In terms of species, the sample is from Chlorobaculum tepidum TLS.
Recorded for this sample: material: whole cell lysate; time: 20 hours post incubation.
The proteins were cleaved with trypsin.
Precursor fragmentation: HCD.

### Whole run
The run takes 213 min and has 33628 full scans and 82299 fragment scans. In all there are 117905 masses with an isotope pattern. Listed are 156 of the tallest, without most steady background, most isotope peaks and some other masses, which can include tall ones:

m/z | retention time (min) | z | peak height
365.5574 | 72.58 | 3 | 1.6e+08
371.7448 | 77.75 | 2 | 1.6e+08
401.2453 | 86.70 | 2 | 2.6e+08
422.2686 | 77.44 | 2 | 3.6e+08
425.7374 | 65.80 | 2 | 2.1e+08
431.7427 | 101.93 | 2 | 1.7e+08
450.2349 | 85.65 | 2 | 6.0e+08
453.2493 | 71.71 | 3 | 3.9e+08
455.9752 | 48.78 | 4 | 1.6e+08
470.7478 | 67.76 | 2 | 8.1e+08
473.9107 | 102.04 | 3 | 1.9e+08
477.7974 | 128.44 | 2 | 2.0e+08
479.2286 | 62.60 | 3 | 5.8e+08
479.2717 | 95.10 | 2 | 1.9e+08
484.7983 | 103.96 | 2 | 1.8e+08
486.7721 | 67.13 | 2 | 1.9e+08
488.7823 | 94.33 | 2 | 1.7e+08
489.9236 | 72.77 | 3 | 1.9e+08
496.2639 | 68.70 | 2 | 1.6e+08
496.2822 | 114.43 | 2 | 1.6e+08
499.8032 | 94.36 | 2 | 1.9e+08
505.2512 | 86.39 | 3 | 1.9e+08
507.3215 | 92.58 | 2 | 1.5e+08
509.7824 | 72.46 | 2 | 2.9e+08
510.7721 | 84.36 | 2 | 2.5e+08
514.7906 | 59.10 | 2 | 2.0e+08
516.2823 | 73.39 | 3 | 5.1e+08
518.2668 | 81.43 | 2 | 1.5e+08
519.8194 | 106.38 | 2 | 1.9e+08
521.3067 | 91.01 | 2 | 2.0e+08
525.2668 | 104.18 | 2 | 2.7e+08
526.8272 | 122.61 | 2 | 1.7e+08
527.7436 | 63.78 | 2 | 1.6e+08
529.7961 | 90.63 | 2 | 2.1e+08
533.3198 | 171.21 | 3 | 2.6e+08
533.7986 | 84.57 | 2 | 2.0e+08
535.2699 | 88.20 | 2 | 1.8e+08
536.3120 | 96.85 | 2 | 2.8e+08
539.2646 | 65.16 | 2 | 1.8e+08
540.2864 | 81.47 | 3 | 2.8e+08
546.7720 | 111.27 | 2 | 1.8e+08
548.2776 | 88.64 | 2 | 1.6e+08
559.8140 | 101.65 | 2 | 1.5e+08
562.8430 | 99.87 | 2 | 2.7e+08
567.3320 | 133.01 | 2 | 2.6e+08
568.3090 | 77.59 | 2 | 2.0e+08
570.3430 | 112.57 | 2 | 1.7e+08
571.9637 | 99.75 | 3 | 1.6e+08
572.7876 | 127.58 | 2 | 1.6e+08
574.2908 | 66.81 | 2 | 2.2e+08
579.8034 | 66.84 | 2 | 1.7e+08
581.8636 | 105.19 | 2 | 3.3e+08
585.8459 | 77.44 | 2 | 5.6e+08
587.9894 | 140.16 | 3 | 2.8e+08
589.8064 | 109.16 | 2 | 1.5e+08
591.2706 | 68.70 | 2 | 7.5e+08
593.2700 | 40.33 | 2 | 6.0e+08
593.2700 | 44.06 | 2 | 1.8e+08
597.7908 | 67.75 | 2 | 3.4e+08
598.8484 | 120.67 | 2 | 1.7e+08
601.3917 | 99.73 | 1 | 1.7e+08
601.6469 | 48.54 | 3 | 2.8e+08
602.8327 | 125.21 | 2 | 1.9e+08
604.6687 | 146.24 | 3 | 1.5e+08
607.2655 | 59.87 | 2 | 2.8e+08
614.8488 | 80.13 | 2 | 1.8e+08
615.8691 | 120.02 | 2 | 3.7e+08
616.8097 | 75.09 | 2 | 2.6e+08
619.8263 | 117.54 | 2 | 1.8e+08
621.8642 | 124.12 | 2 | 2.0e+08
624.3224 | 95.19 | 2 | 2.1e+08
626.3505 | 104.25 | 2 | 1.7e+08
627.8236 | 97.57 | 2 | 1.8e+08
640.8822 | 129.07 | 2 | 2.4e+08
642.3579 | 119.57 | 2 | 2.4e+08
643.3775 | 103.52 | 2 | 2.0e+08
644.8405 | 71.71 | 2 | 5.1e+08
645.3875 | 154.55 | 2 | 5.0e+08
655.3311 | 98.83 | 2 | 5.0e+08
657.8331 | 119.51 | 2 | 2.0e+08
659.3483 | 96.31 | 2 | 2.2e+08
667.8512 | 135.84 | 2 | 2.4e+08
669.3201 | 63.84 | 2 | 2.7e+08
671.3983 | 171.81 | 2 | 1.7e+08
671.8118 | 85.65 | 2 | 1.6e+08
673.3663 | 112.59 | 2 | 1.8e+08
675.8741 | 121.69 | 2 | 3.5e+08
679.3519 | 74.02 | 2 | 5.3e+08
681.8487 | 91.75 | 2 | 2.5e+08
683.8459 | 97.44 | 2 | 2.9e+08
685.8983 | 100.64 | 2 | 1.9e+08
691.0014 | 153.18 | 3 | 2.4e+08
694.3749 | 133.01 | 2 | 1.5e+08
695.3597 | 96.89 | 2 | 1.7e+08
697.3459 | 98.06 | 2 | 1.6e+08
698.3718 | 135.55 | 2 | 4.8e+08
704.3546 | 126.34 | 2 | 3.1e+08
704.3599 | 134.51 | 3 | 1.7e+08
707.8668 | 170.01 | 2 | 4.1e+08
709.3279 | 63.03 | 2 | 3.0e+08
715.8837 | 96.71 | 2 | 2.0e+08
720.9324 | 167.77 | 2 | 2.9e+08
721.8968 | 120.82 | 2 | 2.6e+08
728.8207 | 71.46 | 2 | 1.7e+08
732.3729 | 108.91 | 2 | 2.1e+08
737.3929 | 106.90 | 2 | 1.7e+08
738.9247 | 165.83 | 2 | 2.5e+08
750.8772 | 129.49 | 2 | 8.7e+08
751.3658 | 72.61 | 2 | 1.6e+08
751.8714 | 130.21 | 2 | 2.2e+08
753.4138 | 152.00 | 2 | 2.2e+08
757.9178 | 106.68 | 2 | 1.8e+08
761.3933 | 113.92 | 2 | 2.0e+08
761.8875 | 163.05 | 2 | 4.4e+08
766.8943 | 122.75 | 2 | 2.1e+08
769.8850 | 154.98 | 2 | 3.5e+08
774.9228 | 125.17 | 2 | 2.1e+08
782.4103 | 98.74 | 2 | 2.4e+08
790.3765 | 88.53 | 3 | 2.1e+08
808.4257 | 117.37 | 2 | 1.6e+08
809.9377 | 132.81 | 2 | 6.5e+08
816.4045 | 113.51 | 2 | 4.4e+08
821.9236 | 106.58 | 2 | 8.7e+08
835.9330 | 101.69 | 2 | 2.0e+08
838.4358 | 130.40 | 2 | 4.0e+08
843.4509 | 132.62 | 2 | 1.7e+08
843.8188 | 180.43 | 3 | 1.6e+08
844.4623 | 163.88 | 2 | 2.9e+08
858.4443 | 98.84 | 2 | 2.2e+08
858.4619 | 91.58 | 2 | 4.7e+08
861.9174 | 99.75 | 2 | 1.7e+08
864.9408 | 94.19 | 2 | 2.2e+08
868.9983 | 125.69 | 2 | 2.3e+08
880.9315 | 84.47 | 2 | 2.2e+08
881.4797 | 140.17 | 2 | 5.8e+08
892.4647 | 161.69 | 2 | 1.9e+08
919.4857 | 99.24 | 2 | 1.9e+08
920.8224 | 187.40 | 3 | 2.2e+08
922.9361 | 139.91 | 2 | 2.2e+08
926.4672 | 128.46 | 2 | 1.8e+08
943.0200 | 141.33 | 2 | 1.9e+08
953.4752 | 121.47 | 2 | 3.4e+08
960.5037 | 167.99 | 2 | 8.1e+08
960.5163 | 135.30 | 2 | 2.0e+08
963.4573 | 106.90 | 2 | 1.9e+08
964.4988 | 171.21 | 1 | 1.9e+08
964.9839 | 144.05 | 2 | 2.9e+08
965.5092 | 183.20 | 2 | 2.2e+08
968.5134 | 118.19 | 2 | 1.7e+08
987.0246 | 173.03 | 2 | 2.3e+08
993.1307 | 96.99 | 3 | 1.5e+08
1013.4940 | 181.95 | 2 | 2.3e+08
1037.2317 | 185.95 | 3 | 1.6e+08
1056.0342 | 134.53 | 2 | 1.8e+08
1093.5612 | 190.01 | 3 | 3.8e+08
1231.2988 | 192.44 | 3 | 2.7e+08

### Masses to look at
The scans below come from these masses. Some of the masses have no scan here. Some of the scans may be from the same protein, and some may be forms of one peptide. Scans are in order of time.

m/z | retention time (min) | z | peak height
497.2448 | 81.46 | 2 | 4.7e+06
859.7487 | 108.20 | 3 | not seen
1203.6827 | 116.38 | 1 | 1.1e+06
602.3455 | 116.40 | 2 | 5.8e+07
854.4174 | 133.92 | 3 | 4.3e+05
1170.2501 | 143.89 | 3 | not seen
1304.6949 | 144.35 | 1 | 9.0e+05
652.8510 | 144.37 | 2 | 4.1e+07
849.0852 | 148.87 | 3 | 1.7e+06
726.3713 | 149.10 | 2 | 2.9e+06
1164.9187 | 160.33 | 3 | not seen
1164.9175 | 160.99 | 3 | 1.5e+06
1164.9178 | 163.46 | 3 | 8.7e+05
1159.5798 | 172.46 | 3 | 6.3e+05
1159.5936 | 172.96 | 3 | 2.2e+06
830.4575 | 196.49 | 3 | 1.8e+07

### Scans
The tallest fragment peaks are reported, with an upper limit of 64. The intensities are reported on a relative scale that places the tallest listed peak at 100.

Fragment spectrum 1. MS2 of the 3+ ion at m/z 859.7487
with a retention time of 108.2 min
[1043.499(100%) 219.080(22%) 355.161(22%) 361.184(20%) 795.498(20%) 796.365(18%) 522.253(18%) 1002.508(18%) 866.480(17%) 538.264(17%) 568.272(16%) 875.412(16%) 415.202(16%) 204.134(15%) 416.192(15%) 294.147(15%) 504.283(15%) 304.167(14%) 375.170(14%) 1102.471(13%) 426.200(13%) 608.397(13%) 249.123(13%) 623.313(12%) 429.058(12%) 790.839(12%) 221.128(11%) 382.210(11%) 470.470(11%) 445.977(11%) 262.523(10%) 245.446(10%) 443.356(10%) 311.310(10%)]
Rank 1: FGVSAAPAVM[Oxidation]AGAVM[Oxidation]AAPAGEAAAAEEK
Match confidence: 60%
Source protein: Large ribosomal subunit protein bL12 (rplL, Q8KG16), if the peptide is right
Identified fragments:
[1043.499(100%) [y(11)+] 219.080(22%) [unassigned] 355.161(22%) [internal PAGE] 361.184(20%) [unassigned] 795.498(20%) [unassigned] 796.365(18%) [unassigned] 522.253(18%) [y(11)++] 1002.508(18%) [unassigned] 866.480(17%) [unassigned] 538.264(17%) [unassigned] 568.272(16%) [unassigned] 875.412(16%) [y(9)+] 415.202(16%) [internal PAVM[Oxidation]] 204.134(15%) [unassigned] 416.192(15%) [unassigned] 294.147(15%) [unassigned] 504.283(15%) [unassigned] 304.167(14%) [b(3)+] 375.170(14%) [internal VM[Oxidation]AG] 1102.471(13%) [unassigned] 426.200(13%) [internal PAGEA] 608.397(13%) [unassigned] 249.123(13%) [unassigned] 623.313(12%) [unassigned] 429.058(12%) [unassigned] 790.839(12%) [unassigned] 221.128(11%) [unassigned] 382.210(11%) [unassigned] 470.470(11%) [unassigned] 445.977(11%) [unassigned] 262.523(10%) [unassigned] 245.446(10%) [unassigned] 443.356(10%) [unassigned] 311.310(10%) [unassigned]]

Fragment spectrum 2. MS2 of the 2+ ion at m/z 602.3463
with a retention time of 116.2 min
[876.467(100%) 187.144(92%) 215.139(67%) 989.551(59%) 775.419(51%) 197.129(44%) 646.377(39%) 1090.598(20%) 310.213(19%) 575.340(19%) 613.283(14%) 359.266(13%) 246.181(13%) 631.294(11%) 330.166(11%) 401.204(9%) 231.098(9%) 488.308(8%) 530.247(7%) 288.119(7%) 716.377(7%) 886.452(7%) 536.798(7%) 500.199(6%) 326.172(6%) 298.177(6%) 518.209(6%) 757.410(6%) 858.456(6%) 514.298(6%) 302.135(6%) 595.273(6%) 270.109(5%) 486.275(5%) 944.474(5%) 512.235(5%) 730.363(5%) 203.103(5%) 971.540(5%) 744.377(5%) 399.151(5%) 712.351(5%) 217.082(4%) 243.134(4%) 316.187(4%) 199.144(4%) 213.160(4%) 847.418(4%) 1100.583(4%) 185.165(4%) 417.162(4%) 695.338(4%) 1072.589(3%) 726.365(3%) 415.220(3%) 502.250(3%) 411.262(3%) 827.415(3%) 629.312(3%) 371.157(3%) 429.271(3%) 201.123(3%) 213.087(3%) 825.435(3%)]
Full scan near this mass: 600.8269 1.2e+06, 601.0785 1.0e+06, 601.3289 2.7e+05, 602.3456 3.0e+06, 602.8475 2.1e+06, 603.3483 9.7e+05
Rank 1: LTLTEASELVK
Match confidence: 99%
Source protein: Large ribosomal subunit protein bL12 (rplL, Q8KG16)
Identified fragments:
[876.467(100%) [y(8)+] 187.144(92%) [a(2)+] 215.139(67%) [b(2)+] 989.551(59%) [y(9)+] 775.419(51%) [y(7)+] 197.129(44%) [b(2)-H2O+] 646.377(39%) [y(6)+] 1090.598(20%) [y(10)+] 310.213(19%) [b(3)-H2O+] 575.340(19%) [y(5)+] 613.283(14%) [unassigned] 359.266(13%) [y(3)+] 246.181(13%) [y(2)+] 631.294(11%) [unassigned] 330.166(11%) [internal SEL] 401.204(9%) [internal ASEL] 231.098(9%) [internal TE] 488.308(8%) [y(4)+] 530.247(7%) [unassigned] 288.119(7%) [internal EAS] 716.377(7%) [b(7)+] 886.452(7%) [unassigned] 536.798(7%) [y(10)-H2O++] 500.199(6%) [unassigned] 326.172(6%) [unassigned] 298.177(6%) [internal TLT-H2O] 518.209(6%) [unassigned] 757.410(6%) [y(7)-H2O+] 858.456(6%) [y(8)-H2O+] 514.298(6%) [unassigned] 302.135(6%) [internal TEA] 595.273(6%) [unassigned] 270.109(5%) [internal EAS-H2O] 486.275(5%) [y(9)-H2O++] 944.474(5%) [unassigned] 512.235(5%) [unassigned] 730.363(5%) [unassigned] 203.103(5%) [internal TE-CO] 971.540(5%) [y(9)-H2O+] 744.377(5%) [unassigned] 399.151(5%) [unassigned] 712.351(5%) [unassigned] 217.082(4%) [internal SE] 243.134(4%) [internal EL] 316.187(4%) [internal TLT] 199.144(4%) [unassigned] 213.160(4%) [internal LV] 847.418(4%) [unassigned] 1100.583(4%) [unassigned] 185.165(4%) [internal LV-CO] 417.162(4%) [internal EASE] 695.338(4%) [unassigned] 1072.589(3%) [y(10)-H2O+] 726.365(3%) [unassigned] 415.220(3%) [internal LTEA] 502.250(3%) [unassigned] 411.262(3%) [b(4)-H2O+] 827.415(3%) [b(8)-H2O+] 629.312(3%) [unassigned] 371.157(3%) [unassigned] 429.271(3%) [b(4)+] 201.123(3%) [unassigned] 213.087(3%) [internal TE-H2O] 825.435(3%) [unassigned]]

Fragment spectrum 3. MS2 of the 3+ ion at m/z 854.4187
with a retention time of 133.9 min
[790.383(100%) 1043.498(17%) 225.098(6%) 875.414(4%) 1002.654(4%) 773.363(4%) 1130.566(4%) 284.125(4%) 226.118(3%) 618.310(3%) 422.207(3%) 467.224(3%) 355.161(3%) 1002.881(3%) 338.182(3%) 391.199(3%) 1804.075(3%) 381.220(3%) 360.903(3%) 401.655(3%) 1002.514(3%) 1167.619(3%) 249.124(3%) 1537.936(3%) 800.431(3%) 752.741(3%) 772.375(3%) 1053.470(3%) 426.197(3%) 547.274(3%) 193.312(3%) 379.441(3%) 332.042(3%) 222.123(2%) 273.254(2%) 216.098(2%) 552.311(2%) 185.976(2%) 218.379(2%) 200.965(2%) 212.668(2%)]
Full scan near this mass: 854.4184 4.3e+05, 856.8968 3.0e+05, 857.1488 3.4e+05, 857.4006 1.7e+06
Rank 1: FGVSAAPAVMAGAVM[Oxidation]AAPAGEAAAAEEK
Match confidence: 85%
Source protein: Large ribosomal subunit protein bL12 (rplL, Q8KG16)
Identified fragments:
[790.383(100%) [unassigned] 1043.498(17%) [y(11)+] 225.098(6%) [unassigned] 875.414(4%) [y(9)+] 1002.654(4%) [unassigned] 773.363(4%) [unassigned] 1130.566(4%) [b(13)+] 284.125(4%) [unassigned] 226.118(3%) [unassigned] 618.310(3%) [y(6)+] 422.207(3%) [unassigned] 467.224(3%) [unassigned] 355.161(3%) [unassigned] 1002.881(3%) [unassigned] 338.182(3%) [unassigned] 391.199(3%) [b(4)+] 1804.075(3%) [unassigned] 381.220(3%) [unassigned] 360.903(3%) [unassigned] 401.655(3%) [unassigned] 1002.514(3%) [b(11)+] 1167.619(3%) [unassigned] 249.124(3%) [unassigned] 1537.936(3%) [unassigned] 800.431(3%) [b(9)+] 752.741(3%) [unassigned] 772.375(3%) [unassigned] 1053.470(3%) [unassigned] 426.197(3%) [unassigned] 547.274(3%) [y(5)+] 193.312(3%) [unassigned] 379.441(3%) [unassigned] 332.042(3%) [unassigned] 222.123(2%) [unassigned] 273.254(2%) [unassigned] 216.098(2%) [unassigned] 552.311(2%) [unassigned] 185.976(2%) [unassigned] 218.379(2%) [unassigned] 200.965(2%) [unassigned] 212.668(2%) [unassigned]]

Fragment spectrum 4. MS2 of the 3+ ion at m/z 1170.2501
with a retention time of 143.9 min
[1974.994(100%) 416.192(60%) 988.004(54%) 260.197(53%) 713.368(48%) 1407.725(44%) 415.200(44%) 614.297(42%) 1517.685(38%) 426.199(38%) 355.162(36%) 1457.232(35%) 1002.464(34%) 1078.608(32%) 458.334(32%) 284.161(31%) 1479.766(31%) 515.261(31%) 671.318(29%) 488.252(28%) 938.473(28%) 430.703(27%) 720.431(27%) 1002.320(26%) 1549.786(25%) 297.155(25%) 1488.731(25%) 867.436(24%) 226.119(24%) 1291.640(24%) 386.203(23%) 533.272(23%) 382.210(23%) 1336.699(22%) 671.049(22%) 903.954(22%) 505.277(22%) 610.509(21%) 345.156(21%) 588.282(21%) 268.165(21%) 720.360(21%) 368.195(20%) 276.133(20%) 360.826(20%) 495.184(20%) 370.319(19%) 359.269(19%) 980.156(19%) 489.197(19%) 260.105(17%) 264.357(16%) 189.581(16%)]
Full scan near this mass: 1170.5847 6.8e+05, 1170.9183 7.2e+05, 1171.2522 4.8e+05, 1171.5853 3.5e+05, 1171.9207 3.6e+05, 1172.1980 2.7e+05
Rank 1: FGVSAAPAVM[Oxidation]AGAVM[Oxidation]AAPAGEAAAAEEKTEFDVVLK
Match confidence: 90%
Source protein: Large ribosomal subunit protein bL12 (rplL, Q8KG16)
Identified fragments:
[1974.994(100%) [y(19)+] 416.192(60%) [unassigned] 988.004(54%) [y(19)++] 260.197(53%) [y(2)+] 713.368(48%) [unassigned] 1407.725(44%) [y(12)+] 415.200(44%) [internal PAVM[Oxidation]] 614.297(42%) [unassigned] 1517.685(38%) [b(32)-NH3++] 426.199(38%) [internal PAGEA] 355.162(36%) [internal PAGE] 1457.232(35%) [unassigned] 1002.464(34%) [unassigned] 1078.608(32%) [y(9)+] 458.334(32%) [y(4)+] 284.161(31%) [unassigned] 1479.766(31%) [unassigned] 515.261(31%) [b(6)-H2O+] 671.318(29%) [unassigned] 488.252(28%) [unassigned] 938.473(28%) [unassigned] 430.703(27%) [unassigned] 720.431(27%) [y(6)+] 1002.320(26%) [unassigned] 1549.786(25%) [y(14)+] 297.155(25%) [internal APAG] 1488.731(25%) [y(30)++] 867.436(24%) [unassigned] 226.119(24%) [internal PAG] 1291.640(24%) [unassigned] 386.203(23%) [unassigned] 533.272(23%) [b(6)+] 382.210(23%) [unassigned] 1336.699(22%) [y(11)+] 671.049(22%) [unassigned] 903.954(22%) [y(17)++] 505.277(22%) [a(6)+] 610.509(21%) [unassigned] 345.156(21%) [unassigned] 588.282(21%) [unassigned] 268.165(21%) [internal PAV] 720.360(21%) [unassigned] 368.195(20%) [unassigned] 276.133(20%) [unassigned] 360.826(20%) [unassigned] 495.184(20%) [unassigned] 370.319(19%) [unassigned] 359.269(19%) [y(3)+] 980.156(19%) [unassigned] 489.197(19%) [unassigned] 260.105(17%) [unassigned] 264.357(16%) [unassigned] 189.581(16%) [unassigned]]

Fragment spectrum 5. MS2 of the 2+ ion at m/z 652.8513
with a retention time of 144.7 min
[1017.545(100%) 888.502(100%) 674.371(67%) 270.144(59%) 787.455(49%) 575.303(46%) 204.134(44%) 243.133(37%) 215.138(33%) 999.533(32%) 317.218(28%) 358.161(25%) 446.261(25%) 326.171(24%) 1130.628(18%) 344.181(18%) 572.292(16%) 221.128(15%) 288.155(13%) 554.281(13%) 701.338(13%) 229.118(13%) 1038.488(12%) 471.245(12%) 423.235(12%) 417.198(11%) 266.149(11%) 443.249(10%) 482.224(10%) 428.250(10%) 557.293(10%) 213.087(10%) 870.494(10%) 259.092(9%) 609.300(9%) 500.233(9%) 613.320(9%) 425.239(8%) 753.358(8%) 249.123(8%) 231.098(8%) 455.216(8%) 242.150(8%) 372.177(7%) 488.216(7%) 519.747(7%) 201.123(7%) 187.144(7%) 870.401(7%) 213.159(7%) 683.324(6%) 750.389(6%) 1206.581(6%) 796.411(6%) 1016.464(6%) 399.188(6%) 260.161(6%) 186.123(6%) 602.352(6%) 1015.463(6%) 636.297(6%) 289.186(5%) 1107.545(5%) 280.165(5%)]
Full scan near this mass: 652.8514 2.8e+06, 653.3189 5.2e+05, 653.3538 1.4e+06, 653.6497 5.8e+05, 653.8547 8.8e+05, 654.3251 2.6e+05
Rank 1: SSIETLVEEIGK
Match confidence: 99%
Source protein: Large ribosomal subunit protein bL12 (rplL, Q8KG16)
Identified fragments:
[1017.545(100%) [y(9)+] 888.502(100%) [y(8)+] 674.371(67%) [y(6)+] 270.144(59%) [b(3)-H2O+] 787.455(49%) [y(7)+] 575.303(46%) [y(5)+] 204.134(44%) [y(2)+] 243.133(37%) [internal IE] 215.138(33%) [internal TL] 999.533(32%) [y(9)-H2O+] 317.218(28%) [y(3)+] 358.161(25%) [internal VEE] 446.261(25%) [y(4)+] 326.171(24%) [internal IET-H2O] 1130.628(18%) [y(10)+] 344.181(18%) [internal IET] 572.292(16%) [unassigned] 221.128(15%) [unassigned] 288.155(13%) [b(3)+] 554.281(13%) [unassigned] 701.338(13%) [unassigned] 229.118(13%) [internal VE] 1038.488(12%) [unassigned] 471.245(12%) [internal LVEE] 423.235(12%) [unassigned] 417.198(11%) [b(4)+] 266.149(11%) [unassigned] 443.249(10%) [internal ETLV] 482.224(10%) [unassigned] 428.250(10%) [y(4)-H2O+] 557.293(10%) [y(5)-H2O+] 213.087(10%) [internal ET-H2O] 870.494(10%) [y(8)-H2O+] 259.092(9%) [internal EE] 609.300(9%) [unassigned] 500.233(9%) [b(5)-H2O+] 613.320(9%) [b(6)-H2O+] 425.239(8%) [unassigned] 753.358(8%) [unassigned] 249.123(8%) [unassigned] 231.098(8%) [internal ET] 455.216(8%) [unassigned] 242.150(8%) [unassigned] 372.177(7%) [internal EEI] 488.216(7%) [unassigned] 519.747(7%) [unassigned] 201.123(7%) [internal SI] 187.144(7%) [internal TL-CO] 870.401(7%) [unassigned] 213.159(7%) [internal LV] 683.324(6%) [unassigned] 750.389(6%) [unassigned] 1206.581(6%) [unassigned] 796.411(6%) [unassigned] 1016.464(6%) [unassigned] 399.188(6%) [b(4)-H2O+] 260.161(6%) [a(3)+] 186.123(6%) [y(2)-H2O+] 602.352(6%) [unassigned] 1015.463(6%) [unassigned] 636.297(6%) [unassigned] 289.186(5%) [unassigned] 1107.545(5%) [unassigned] 280.165(5%) [unassigned]]

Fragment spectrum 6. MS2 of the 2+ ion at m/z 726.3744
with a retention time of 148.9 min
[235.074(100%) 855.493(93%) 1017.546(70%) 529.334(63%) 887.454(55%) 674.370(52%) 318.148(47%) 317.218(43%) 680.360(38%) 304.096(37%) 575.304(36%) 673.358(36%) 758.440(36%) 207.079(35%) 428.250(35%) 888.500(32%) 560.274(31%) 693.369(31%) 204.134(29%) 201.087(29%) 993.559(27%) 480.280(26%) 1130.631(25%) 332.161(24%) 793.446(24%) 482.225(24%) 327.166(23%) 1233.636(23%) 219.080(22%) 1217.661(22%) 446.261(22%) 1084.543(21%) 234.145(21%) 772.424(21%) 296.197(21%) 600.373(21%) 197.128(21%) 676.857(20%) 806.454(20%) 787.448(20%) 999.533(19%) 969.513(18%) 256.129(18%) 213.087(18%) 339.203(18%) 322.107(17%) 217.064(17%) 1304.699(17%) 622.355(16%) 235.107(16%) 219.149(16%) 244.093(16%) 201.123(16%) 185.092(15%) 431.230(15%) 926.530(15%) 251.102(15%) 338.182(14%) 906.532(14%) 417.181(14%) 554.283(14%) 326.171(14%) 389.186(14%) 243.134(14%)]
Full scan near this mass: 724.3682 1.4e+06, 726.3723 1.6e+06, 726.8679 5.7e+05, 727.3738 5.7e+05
Relative to scan 5, this peptide measures about 147.05 Da heavier. Recurring here: that scan's y(3)+, y(4)+, y(5)+, y(6)+, y(7)+, y(8)+, y(9)+ and y(10)+.
Rank 1: M[Oxidation]SSIETLVEEIGK
Match confidence: 90%
Source protein: Large ribosomal subunit protein bL12 (rplL, Q8KG16)
Identified fragments:
[235.074(100%) [b(2)+] 855.493(93%) [unassigned] 1017.546(70%) [y(9)+] 529.334(63%) [unassigned] 887.454(55%) [unassigned] 674.370(52%) [y(6)+] 318.148(47%) [unassigned] 317.218(43%) [y(3)+] 680.360(38%) [unassigned] 304.096(37%) [b(3)-H2O+] 575.304(36%) [y(5)+] 673.358(36%) [unassigned] 758.440(36%) [unassigned] 207.079(35%) [a(2)+] 428.250(35%) [y(4)-H2O+] 888.500(32%) [y(8)+] 560.274(31%) [unassigned] 693.369(31%) [unassigned] 204.134(29%) [y(2)+] 201.087(29%) [unassigned] 993.559(27%) [unassigned] 480.280(26%) [unassigned] 1130.631(25%) [y(10)+] 332.161(24%) [unassigned] 793.446(24%) [unassigned] 482.225(24%) [unassigned] 327.166(23%) [unassigned] 1233.636(23%) [unassigned] 219.080(22%) [unassigned] 1217.661(22%) [y(11)+] 446.261(22%) [y(4)+] 1084.543(21%) [unassigned] 234.145(21%) [unassigned] 772.424(21%) [unassigned] 296.197(21%) [unassigned] 600.373(21%) [unassigned] 197.128(21%) [unassigned] 676.857(20%) [unassigned] 806.454(20%) [unassigned] 787.448(20%) [y(7)+] 999.533(19%) [y(9)-H2O+] 969.513(18%) [unassigned] 256.129(18%) [unassigned] 213.087(18%) [unassigned] 339.203(18%) [unassigned] 322.107(17%) [b(3)+] 217.064(17%) [b(2)-H2O+] 1304.699(17%) [y(12)+] 622.355(16%) [unassigned] 235.107(16%) [unassigned] 219.149(16%) [unassigned] 244.093(16%) [unassigned] 201.123(16%) [unassigned] 185.092(15%) [unassigned] 431.230(15%) [unassigned] 926.530(15%) [unassigned] 251.102(15%) [unassigned] 338.182(14%) [unassigned] 906.532(14%) [unassigned] 417.181(14%) [b(4)-H2O+] 554.283(14%) [unassigned] 326.171(14%) [unassigned] 389.186(14%) [unassigned] 243.134(14%) [unassigned]]

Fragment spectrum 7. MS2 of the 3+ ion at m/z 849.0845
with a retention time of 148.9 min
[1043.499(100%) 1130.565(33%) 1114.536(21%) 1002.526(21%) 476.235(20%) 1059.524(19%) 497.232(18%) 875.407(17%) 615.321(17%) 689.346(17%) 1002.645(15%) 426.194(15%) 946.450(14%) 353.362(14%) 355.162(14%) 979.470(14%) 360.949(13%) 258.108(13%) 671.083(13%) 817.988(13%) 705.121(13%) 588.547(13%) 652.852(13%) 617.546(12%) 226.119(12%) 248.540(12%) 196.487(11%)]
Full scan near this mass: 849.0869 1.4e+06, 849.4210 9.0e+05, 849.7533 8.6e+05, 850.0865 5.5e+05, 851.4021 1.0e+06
Compared with scan 3, the neutral mass is about 16.00 Da lighter. Shared peaks include that scan's b(13)+, y(9)+ and y(11)+.
Rank 1: FGVSAAPAVMAGAVMAAPAGEAAAAEEK
Match confidence: 90%
Source protein: Large ribosomal subunit protein bL12 (rplL, Q8KG16)
Identified fragments:
[1043.499(100%) [y(11)+] 1130.565(33%) [b(13)+] 1114.536(21%) [y(12)+] 1002.526(21%) [unassigned] 476.235(20%) [y(4)+] 1059.524(19%) [b(12)+] 497.232(18%) [internal PAGEAA] 875.407(17%) [y(9)+] 615.321(17%) [unassigned] 689.346(17%) [y(7)+] 1002.645(15%) [unassigned] 426.194(15%) [unassigned] 946.450(14%) [y(10)+] 353.362(14%) [unassigned] 355.162(14%) [internal PAGE] 979.470(14%) [unassigned] 360.949(13%) [unassigned] 258.108(13%) [internal AGE] 671.083(13%) [unassigned] 817.988(13%) [unassigned] 705.121(13%) [unassigned] 588.547(13%) [unassigned] 652.852(13%) [unassigned] 617.546(12%) [unassigned] 226.119(12%) [internal PAG] 248.540(12%) [unassigned] 196.487(11%) [unassigned]]

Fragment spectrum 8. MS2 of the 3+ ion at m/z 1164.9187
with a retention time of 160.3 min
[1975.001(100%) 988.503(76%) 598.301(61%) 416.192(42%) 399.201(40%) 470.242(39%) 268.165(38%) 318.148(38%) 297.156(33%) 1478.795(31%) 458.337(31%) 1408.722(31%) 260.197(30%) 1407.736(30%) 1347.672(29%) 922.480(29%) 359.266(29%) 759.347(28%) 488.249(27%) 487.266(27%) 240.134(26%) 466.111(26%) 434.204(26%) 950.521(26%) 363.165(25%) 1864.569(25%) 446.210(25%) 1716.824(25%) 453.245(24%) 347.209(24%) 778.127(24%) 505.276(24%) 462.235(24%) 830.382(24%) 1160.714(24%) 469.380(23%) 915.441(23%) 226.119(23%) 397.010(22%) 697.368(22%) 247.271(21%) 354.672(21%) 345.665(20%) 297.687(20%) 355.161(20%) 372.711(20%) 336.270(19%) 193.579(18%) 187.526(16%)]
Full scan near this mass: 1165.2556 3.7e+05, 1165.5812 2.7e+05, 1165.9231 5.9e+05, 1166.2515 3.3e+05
Rank 1: FGVSAAPAVM[Oxidation]AGAVMAAPAGEAAAAEEKTEFDVVLK
Match confidence: 35%
Lower-ranked matches: FGVSAAPAVMAGAVM[Oxidation]AAPAGEAAAAEEKTEFDVVLK, 20%
The site of the modification is ambiguous.
Source protein: Large ribosomal subunit protein bL12 (rplL, Q8KG16), if the peptide is right
Identified fragments for the leading candidate:
[1975.001(100%) [y(19)+] 988.503(76%) [unassigned] 598.301(61%) [unassigned] 416.192(42%) [unassigned] 399.201(40%) [unassigned] 470.242(39%) [unassigned] 268.165(38%) [internal PAV] 318.148(38%) [internal AVM[Oxidation]] 297.156(33%) [internal APAG] 1478.795(31%) [unassigned] 458.337(31%) [y(4)+] 1408.722(31%) [unassigned] 260.197(30%) [y(2)+] 1407.736(30%) [y(12)+] 1347.672(29%) [unassigned] 922.480(29%) [unassigned] 359.266(29%) [y(3)+] 759.347(28%) [unassigned] 488.249(27%) [unassigned] 487.266(27%) [unassigned] 240.134(26%) [internal AAP] 466.111(26%) [unassigned] 434.204(26%) [unassigned] 950.521(26%) [y(8)+] 363.165(25%) [unassigned] 1864.569(25%) [unassigned] 446.210(25%) [unassigned] 1716.824(25%) [unassigned] 453.245(24%) [unassigned] 347.209(24%) [unassigned] 778.127(24%) [unassigned] 505.276(24%) [unassigned] 462.235(24%) [b(5)+] 830.382(24%) [unassigned] 1160.714(24%) [unassigned] 469.380(23%) [unassigned] 915.441(23%) [unassigned] 226.119(23%) [internal PAG] 397.010(22%) [unassigned] 697.368(22%) [unassigned] 247.271(21%) [unassigned] 354.672(21%) [unassigned] 345.665(20%) [unassigned] 297.687(20%) [unassigned] 355.161(20%) [internal PAGE] 372.711(20%) [unassigned] 336.270(19%) [unassigned] 193.579(18%) [unassigned] 187.526(16%) [unassigned]]

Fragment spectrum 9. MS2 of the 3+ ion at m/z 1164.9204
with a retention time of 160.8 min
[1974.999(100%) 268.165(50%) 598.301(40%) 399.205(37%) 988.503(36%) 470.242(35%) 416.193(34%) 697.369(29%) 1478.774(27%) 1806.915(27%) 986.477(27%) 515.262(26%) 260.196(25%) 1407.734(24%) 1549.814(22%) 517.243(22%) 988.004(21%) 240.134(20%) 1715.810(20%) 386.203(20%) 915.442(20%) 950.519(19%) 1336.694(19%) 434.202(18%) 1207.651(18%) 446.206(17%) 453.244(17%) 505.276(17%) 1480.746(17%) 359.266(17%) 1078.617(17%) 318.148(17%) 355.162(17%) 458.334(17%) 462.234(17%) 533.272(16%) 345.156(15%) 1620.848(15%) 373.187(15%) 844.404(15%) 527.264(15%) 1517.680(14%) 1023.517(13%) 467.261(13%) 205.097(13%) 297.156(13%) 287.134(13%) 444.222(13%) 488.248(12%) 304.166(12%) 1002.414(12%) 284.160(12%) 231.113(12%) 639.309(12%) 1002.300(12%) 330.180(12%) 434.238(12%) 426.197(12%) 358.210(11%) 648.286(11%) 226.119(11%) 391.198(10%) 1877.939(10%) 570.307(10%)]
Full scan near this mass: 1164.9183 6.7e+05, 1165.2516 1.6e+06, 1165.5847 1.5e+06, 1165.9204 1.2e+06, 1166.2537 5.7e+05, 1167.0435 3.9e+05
Compared with scan 4, the neutral mass is about 15.99 Da lighter. Recurring here: scan 4's y(3)+, y(4)+, y(9)+, y(11)+, y(12)+, y(14)+, y(19)+ and y(19)++. Moved by the same mass, divided by the ion's charge: that scan's y(30)++ to 1480.75.
Rank 1: FGVSAAPAVM[Oxidation]AGAVMAAPAGEAAAAEEKTEFDVVLK
Match confidence: 70%
Lower-ranked matches: FGVSAAPAVMAGAVM[Oxidation]AAPAGEAAAAEEKTEFDVVLK, 30%
The site of the modification is ambiguous.
Source protein: Large ribosomal subunit protein bL12 (rplL, Q8KG16)
Identified fragments for the leading candidate:
[1974.999(100%) [y(19)+] 268.165(50%) [internal PAV] 598.301(40%) [unassigned] 399.205(37%) [unassigned] 988.503(36%) [y(19)++ iso1] 470.242(35%) [unassigned] 416.193(34%) [unassigned] 697.369(29%) [unassigned] 1478.774(27%) [y(13)+] 1806.915(27%) [y(17)+] 986.477(27%) [unassigned] 515.262(26%) [b(6)-H2O+] 260.196(25%) [y(2)+] 1407.734(24%) [y(12)+] 1549.814(22%) [y(14)+] 517.243(22%) [unassigned] 988.004(21%) [y(19)++] 240.134(20%) [internal AAP] 1715.810(20%) [unassigned] 386.203(20%) [unassigned] 915.442(20%) [unassigned] 950.519(19%) [y(8)+] 1336.694(19%) [y(11)+] 434.202(18%) [unassigned] 1207.651(18%) [y(10)+] 446.206(17%) [unassigned] 453.244(17%) [unassigned] 505.276(17%) [a(6)+] 1480.746(17%) [y(30)++] 359.266(17%) [y(3)+] 1078.617(17%) [y(9)+] 318.148(17%) [internal AVM[Oxidation]] 355.162(17%) [internal PAGE] 458.334(17%) [y(4)+] 462.234(17%) [b(5)+] 533.272(16%) [b(6)+] 345.156(15%) [unassigned] 1620.848(15%) [y(15)+] 373.187(15%) [b(4)-H2O+] 844.404(15%) [unassigned] 527.264(15%) [unassigned] 1517.680(14%) [unassigned] 1023.517(13%) [y(20)++] 467.261(13%) [unassigned] 205.097(13%) [b(2)+] 297.156(13%) [internal APAG] 287.134(13%) [unassigned] 444.222(13%) [b(5)-H2O+] 488.248(12%) [unassigned] 304.166(12%) [b(3)+] 1002.414(12%) [unassigned] 284.160(12%) [unassigned] 231.113(12%) [unassigned] 639.309(12%) [unassigned] 1002.300(12%) [unassigned] 330.180(12%) [unassigned] 434.238(12%) [a(5)+] 426.197(12%) [internal PAGEA] 358.210(11%) [unassigned] 648.286(11%) [unassigned] 226.119(11%) [internal PAG] 391.198(10%) [b(4)+] 1877.939(10%) [y(18)+] 570.307(10%) [unassigned]]

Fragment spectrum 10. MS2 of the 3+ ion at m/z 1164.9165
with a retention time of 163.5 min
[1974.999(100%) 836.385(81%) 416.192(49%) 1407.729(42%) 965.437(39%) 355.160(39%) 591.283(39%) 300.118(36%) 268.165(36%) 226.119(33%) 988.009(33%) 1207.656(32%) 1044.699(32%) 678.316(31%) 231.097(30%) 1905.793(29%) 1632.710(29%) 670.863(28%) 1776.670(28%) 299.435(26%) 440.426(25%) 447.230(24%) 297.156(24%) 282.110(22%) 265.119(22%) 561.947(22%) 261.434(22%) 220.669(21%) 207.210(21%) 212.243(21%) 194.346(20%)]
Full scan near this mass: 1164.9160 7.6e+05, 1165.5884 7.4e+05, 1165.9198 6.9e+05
Rank 1: FGVSAAPAVM[Oxidation]AGAVMAAPAGEAAAAEEKTEFDVVLK
Match confidence: 35%
Lower-ranked matches: FGVSAAPAVMAGAVM[Oxidation]AAPAGEAAAAEEKTEFDVVLK, 20%
The site of the modification is ambiguous.
Source protein: Large ribosomal subunit protein bL12 (rplL, Q8KG16), if the peptide is right
Identified fragments for the leading candidate:
[1974.999(100%) [y(19)+] 836.385(81%) [unassigned] 416.192(49%) [unassigned] 1407.729(42%) [y(12)+] 965.437(39%) [unassigned] 355.160(39%) [unassigned] 591.283(39%) [unassigned] 300.118(36%) [unassigned] 268.165(36%) [unassigned] 226.119(33%) [unassigned] 988.009(33%) [y(19)++] 1207.656(32%) [y(10)+] 1044.699(32%) [unassigned] 678.316(31%) [unassigned] 231.097(30%) [unassigned] 1905.793(29%) [unassigned] 1632.710(29%) [unassigned] 670.863(28%) [unassigned] 1776.670(28%) [unassigned] 299.435(26%) [unassigned] 440.426(25%) [unassigned] 447.230(24%) [unassigned] 297.156(24%) [unassigned] 282.110(22%) [unassigned] 265.119(22%) [unassigned] 561.947(22%) [unassigned] 261.434(22%) [unassigned] 220.669(21%) [unassigned] 207.210(21%) [unassigned] 212.243(21%) [unassigned] 194.346(20%) [unassigned]]

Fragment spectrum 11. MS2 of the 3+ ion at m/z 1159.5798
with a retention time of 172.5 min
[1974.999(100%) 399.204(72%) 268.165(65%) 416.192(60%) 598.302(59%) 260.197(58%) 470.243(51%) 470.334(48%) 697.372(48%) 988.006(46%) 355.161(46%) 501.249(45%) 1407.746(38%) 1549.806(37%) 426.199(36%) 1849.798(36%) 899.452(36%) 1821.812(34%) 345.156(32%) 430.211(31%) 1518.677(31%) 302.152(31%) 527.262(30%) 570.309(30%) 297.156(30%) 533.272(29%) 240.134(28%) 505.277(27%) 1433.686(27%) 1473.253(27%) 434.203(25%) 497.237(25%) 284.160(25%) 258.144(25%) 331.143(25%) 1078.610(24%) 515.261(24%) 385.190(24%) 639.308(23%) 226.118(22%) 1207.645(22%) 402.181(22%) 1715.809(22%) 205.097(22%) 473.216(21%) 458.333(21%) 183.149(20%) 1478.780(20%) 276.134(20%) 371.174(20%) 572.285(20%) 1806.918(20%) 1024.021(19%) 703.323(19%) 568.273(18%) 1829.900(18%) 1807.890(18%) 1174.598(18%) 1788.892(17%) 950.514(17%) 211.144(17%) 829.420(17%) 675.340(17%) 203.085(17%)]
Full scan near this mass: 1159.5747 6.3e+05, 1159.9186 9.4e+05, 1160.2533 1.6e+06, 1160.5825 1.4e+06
Against scan 4, the neutral mass is about 32.01 Da lighter. Recurring here: scan 4's b(6)+, y(2)+, y(4)+, y(9)+, y(12)+, y(14)+, y(19)+ and y(19)++.
Rank 1: FGVSAAPAVMAGAVMAAPAGEAAAAEEKTEFDVVLK
Match confidence: 90%
Source protein: Large ribosomal subunit protein bL12 (rplL, Q8KG16)
Identified fragments:
[1974.999(100%) [y(19)+] 399.204(72%) [internal PAVM] 268.165(65%) [internal PAV] 416.192(60%) [unassigned] 598.302(59%) [unassigned] 260.197(58%) [y(2)+] 470.243(51%) [internal PAVMA] 470.334(48%) [unassigned] 697.372(48%) [unassigned] 988.006(46%) [y(19)++] 355.161(46%) [internal PAGE] 501.249(45%) [unassigned] 1407.746(38%) [y(12)+] 1549.806(37%) [y(14)+] 426.199(36%) [internal PAGEA] 1849.798(36%) [unassigned] 899.452(36%) [unassigned] 1821.812(34%) [unassigned] 345.156(32%) [unassigned] 430.211(31%) [unassigned] 1518.677(31%) [unassigned] 302.152(31%) [internal AVM] 527.262(30%) [internal PAVMAG] 570.309(30%) [unassigned] 297.156(30%) [internal APAG] 533.272(29%) [b(6)+] 240.134(28%) [internal AAP] 505.277(27%) [a(6)+] 1433.686(27%) [unassigned] 1473.253(27%) [unassigned] 434.203(25%) [unassigned] 497.237(25%) [internal PAGEAA] 284.160(25%) [unassigned] 258.144(25%) [internal VSA] 331.143(25%) [internal MAGA] 1078.610(24%) [y(9)+] 515.261(24%) [b(6)-H2O+] 385.190(24%) [unassigned] 639.308(23%) [unassigned] 226.118(22%) [internal PAG] 1207.645(22%) [y(10)+] 402.181(22%) [unassigned] 1715.809(22%) [unassigned] 205.097(22%) [b(2)+] 473.216(21%) [unassigned] 458.333(21%) [y(4)+] 183.149(20%) [unassigned] 1478.780(20%) [y(13)+] 276.134(20%) [unassigned] 371.174(20%) [internal MAAP] 572.285(20%) [unassigned] 1806.918(20%) [y(17)+] 1024.021(19%) [unassigned] 703.323(19%) [unassigned] 568.273(18%) [unassigned] 1829.900(18%) [unassigned] 1807.890(18%) [unassigned] 1174.598(18%) [unassigned] 1788.892(17%) [y(17)-H2O+] 950.514(17%) [y(8)+] 211.144(17%) [unassigned] 829.420(17%) [unassigned] 675.340(17%) [unassigned] 203.085(17%) [unassigned]]

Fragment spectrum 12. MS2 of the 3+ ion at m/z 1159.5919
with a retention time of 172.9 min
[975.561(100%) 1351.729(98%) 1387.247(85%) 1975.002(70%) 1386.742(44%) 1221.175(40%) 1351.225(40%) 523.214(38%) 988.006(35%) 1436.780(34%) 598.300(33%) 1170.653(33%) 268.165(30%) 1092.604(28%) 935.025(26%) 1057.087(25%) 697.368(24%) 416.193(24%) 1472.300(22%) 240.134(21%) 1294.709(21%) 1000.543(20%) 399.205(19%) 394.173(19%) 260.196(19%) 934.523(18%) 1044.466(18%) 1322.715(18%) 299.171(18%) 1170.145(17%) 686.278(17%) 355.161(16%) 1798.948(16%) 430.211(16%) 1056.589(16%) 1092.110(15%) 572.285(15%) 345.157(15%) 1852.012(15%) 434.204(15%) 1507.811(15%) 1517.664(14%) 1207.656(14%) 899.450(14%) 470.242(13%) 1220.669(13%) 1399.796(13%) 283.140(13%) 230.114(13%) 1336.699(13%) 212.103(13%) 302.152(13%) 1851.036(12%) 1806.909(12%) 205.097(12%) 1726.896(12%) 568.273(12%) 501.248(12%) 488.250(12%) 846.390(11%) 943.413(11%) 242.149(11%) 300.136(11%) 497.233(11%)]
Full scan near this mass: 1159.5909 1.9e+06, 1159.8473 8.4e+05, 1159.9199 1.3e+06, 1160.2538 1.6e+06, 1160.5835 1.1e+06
Same precursor as scan 11 and at about the same time. Shared peaks include scan 11's b(2)+, y(2)+, y(10)+, y(17)+, y(19)+ and y(19)++.
Rank 1: FGVSAAPAVMAGAVMAAPAGEAAAAEEKTEFDVVLK
Match confidence: 60%
Source protein: Large ribosomal subunit protein bL12 (rplL, Q8KG16), if the peptide is right
Identified fragments:
[975.561(100%) [unassigned] 1351.729(98%) [unassigned] 1387.247(85%) [unassigned] 1975.002(70%) [y(19)+] 1386.742(44%) [unassigned] 1221.175(40%) [unassigned] 1351.225(40%) [unassigned] 523.214(38%) [unassigned] 988.006(35%) [y(19)++] 1436.780(34%) [unassigned] 598.300(33%) [unassigned] 1170.653(33%) [unassigned] 268.165(30%) [unassigned] 1092.604(28%) [unassigned] 935.025(26%) [unassigned] 1057.087(25%) [unassigned] 697.368(24%) [unassigned] 416.193(24%) [unassigned] 1472.300(22%) [unassigned] 240.134(21%) [unassigned] 1294.709(21%) [unassigned] 1000.543(20%) [unassigned] 399.205(19%) [unassigned] 394.173(19%) [unassigned] 260.196(19%) [y(2)+] 934.523(18%) [unassigned] 1044.466(18%) [unassigned] 1322.715(18%) [unassigned] 299.171(18%) [unassigned] 1170.145(17%) [unassigned] 686.278(17%) [unassigned] 355.161(16%) [unassigned] 1798.948(16%) [unassigned] 430.211(16%) [unassigned] 1056.589(16%) [unassigned] 1092.110(15%) [unassigned] 572.285(15%) [unassigned] 345.157(15%) [unassigned] 1852.012(15%) [unassigned] 434.204(15%) [unassigned] 1507.811(15%) [unassigned] 1517.664(14%) [unassigned] 1207.656(14%) [y(10)+] 899.450(14%) [unassigned] 470.242(13%) [unassigned] 1220.669(13%) [unassigned] 1399.796(13%) [unassigned] 283.140(13%) [unassigned] 230.114(13%) [unassigned] 1336.699(13%) [y(11)+] 212.103(13%) [unassigned] 302.152(13%) [unassigned] 1851.036(12%) [unassigned] 1806.909(12%) [y(17)+] 205.097(12%) [b(2)+] 1726.896(12%) [unassigned] 568.273(12%) [unassigned] 501.248(12%) [unassigned] 488.250(12%) [unassigned] 846.390(11%) [unassigned] 943.413(11%) [unassigned] 242.149(11%) [unassigned] 300.136(11%) [unassigned] 497.233(11%) [unassigned]]

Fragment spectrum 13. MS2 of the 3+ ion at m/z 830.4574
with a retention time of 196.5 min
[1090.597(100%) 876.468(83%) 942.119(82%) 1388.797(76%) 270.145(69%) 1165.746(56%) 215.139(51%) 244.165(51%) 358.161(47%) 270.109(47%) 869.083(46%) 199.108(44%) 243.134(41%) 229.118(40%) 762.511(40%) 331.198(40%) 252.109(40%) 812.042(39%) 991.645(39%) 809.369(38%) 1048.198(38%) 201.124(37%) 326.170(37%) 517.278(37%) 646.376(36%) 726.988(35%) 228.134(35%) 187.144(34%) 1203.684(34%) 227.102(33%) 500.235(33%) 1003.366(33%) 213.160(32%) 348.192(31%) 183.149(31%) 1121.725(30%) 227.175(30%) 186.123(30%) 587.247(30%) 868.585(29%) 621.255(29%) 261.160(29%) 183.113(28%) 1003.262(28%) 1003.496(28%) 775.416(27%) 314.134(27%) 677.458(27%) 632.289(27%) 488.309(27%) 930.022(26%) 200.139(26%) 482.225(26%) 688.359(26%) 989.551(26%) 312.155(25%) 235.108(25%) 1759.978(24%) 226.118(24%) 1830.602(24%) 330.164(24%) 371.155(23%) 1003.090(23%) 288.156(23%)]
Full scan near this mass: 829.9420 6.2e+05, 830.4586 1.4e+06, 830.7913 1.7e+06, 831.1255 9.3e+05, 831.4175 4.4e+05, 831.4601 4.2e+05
Against scan 5, the neutral mass is about 1184.66 Da heavier. The peaks in common include scan 5's b(3)+. Moved by the same mass: scan 5's y(2)+ to 1388.80 (y(13)+ here), y(5)+ to 1759.98 (y(16)+ here).
Rank 1: SSIETLVEEIGKLTLTEASELVK
Match confidence: 98%
Source protein: Large ribosomal subunit protein bL12 (rplL, Q8KG16)
Identified fragments:
[1090.597(100%) [y(10)+] 876.468(83%) [y(8)+] 942.119(82%) [unassigned] 1388.797(76%) [y(13)+] 270.145(69%) [b(3)-H2O+] 1165.746(56%) [unassigned] 215.139(51%) [unassigned] 244.165(51%) [unassigned] 358.161(47%) [internal VEE] 270.109(47%) [unassigned] 869.083(46%) [unassigned] 199.108(44%) [unassigned] 243.134(41%) [unassigned] 229.118(40%) [unassigned] 762.511(40%) [unassigned] 331.198(40%) [unassigned] 252.109(40%) [unassigned] 812.042(39%) [unassigned] 991.645(39%) [unassigned] 809.369(38%) [unassigned] 1048.198(38%) [unassigned] 201.124(37%) [unassigned] 326.170(37%) [unassigned] 517.278(37%) [unassigned] 646.376(36%) [y(6)+] 726.988(35%) [unassigned] 228.134(35%) [unassigned] 187.144(34%) [unassigned] 1203.684(34%) [y(11)+] 227.102(33%) [unassigned] 500.235(33%) [b(5)-H2O+] 1003.366(33%) [unassigned] 213.160(32%) [unassigned] 348.192(31%) [unassigned] 183.149(31%) [unassigned] 1121.725(30%) [unassigned] 227.175(30%) [unassigned] 186.123(30%) [unassigned] 587.247(30%) [unassigned] 868.585(29%) [unassigned] 621.255(29%) [unassigned] 261.160(29%) [unassigned] 183.113(28%) [unassigned] 1003.262(28%) [unassigned] 1003.496(28%) [unassigned] 775.416(27%) [y(7)+] 314.134(27%) [unassigned] 677.458(27%) [unassigned] 632.289(27%) [unassigned] 488.309(27%) [y(4)+] 930.022(26%) [y(17)++] 200.139(26%) [unassigned] 482.225(26%) [unassigned] 688.359(26%) [unassigned] 989.551(26%) [y(9)+] 312.155(25%) [internal SIE-H2O] 235.108(25%) [unassigned] 1759.978(24%) [y(16)+] 226.118(24%) [unassigned] 1830.602(24%) [unassigned] 330.164(24%) [internal SIE] 371.155(23%) [unassigned] 1003.090(23%) [unassigned] 288.156(23%) [b(3)+]]

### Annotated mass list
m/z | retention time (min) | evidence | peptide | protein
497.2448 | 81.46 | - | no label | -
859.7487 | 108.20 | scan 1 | FGVSAAPAVM[Oxidation]AGAVM[Oxidation]AAPAGEAAAAEEK (uncertain) | rplL, if the peptide is right
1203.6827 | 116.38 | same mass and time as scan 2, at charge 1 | LTLTEASELVK | rplL
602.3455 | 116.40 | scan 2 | LTLTEASELVK | rplL
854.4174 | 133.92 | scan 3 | FGVSAAPAVMAGAVM[Oxidation]AAPAGEAAAAEEK | rplL
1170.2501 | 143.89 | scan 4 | FGVSAAPAVM[Oxidation]AGAVM[Oxidation]AAPAGEAAAAEEKTEFDVVLK | rplL
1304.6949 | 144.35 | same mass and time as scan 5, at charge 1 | SSIETLVEEIGK | rplL
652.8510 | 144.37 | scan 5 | SSIETLVEEIGK | rplL
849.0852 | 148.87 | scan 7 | FGVSAAPAVMAGAVMAAPAGEAAAAEEK | rplL
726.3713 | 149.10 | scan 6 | M[Oxidation]SSIETLVEEIGK | rplL
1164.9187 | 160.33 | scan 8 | FGVSAAPAVM[Oxidation]AGAVMAAPAGEAAAAEEKTEFDVVLK (only a guess) | rplL, if the peptide is right
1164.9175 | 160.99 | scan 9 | FGVSAAPAVM[Oxidation]AGAVMAAPAGEAAAAEEKTEFDVVLK (site uncertain) | rplL
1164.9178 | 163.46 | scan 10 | FGVSAAPAVM[Oxidation]AGAVMAAPAGEAAAAEEKTEFDVVLK (only a guess) | rplL, if the peptide is right
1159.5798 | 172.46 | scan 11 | FGVSAAPAVMAGAVMAAPAGEAAAAEEKTEFDVVLK | rplL
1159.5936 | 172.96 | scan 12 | FGVSAAPAVMAGAVMAAPAGEAAAAEEKTEFDVVLK (uncertain) | rplL, if the peptide is right
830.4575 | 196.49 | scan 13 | SSIETLVEEIGKLTLTEASELVK | rplL

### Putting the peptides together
- Scans 2, 3, 4, 5, 6, 7, 9, 11 and 13: 6 peptides of Large ribosomal subunit protein bL12 (rplL, Q8KG16). These scans cover residues 1-24 and 30-65 of its 126 residues. Scans 1, 8, 10 and 12 may belong here too.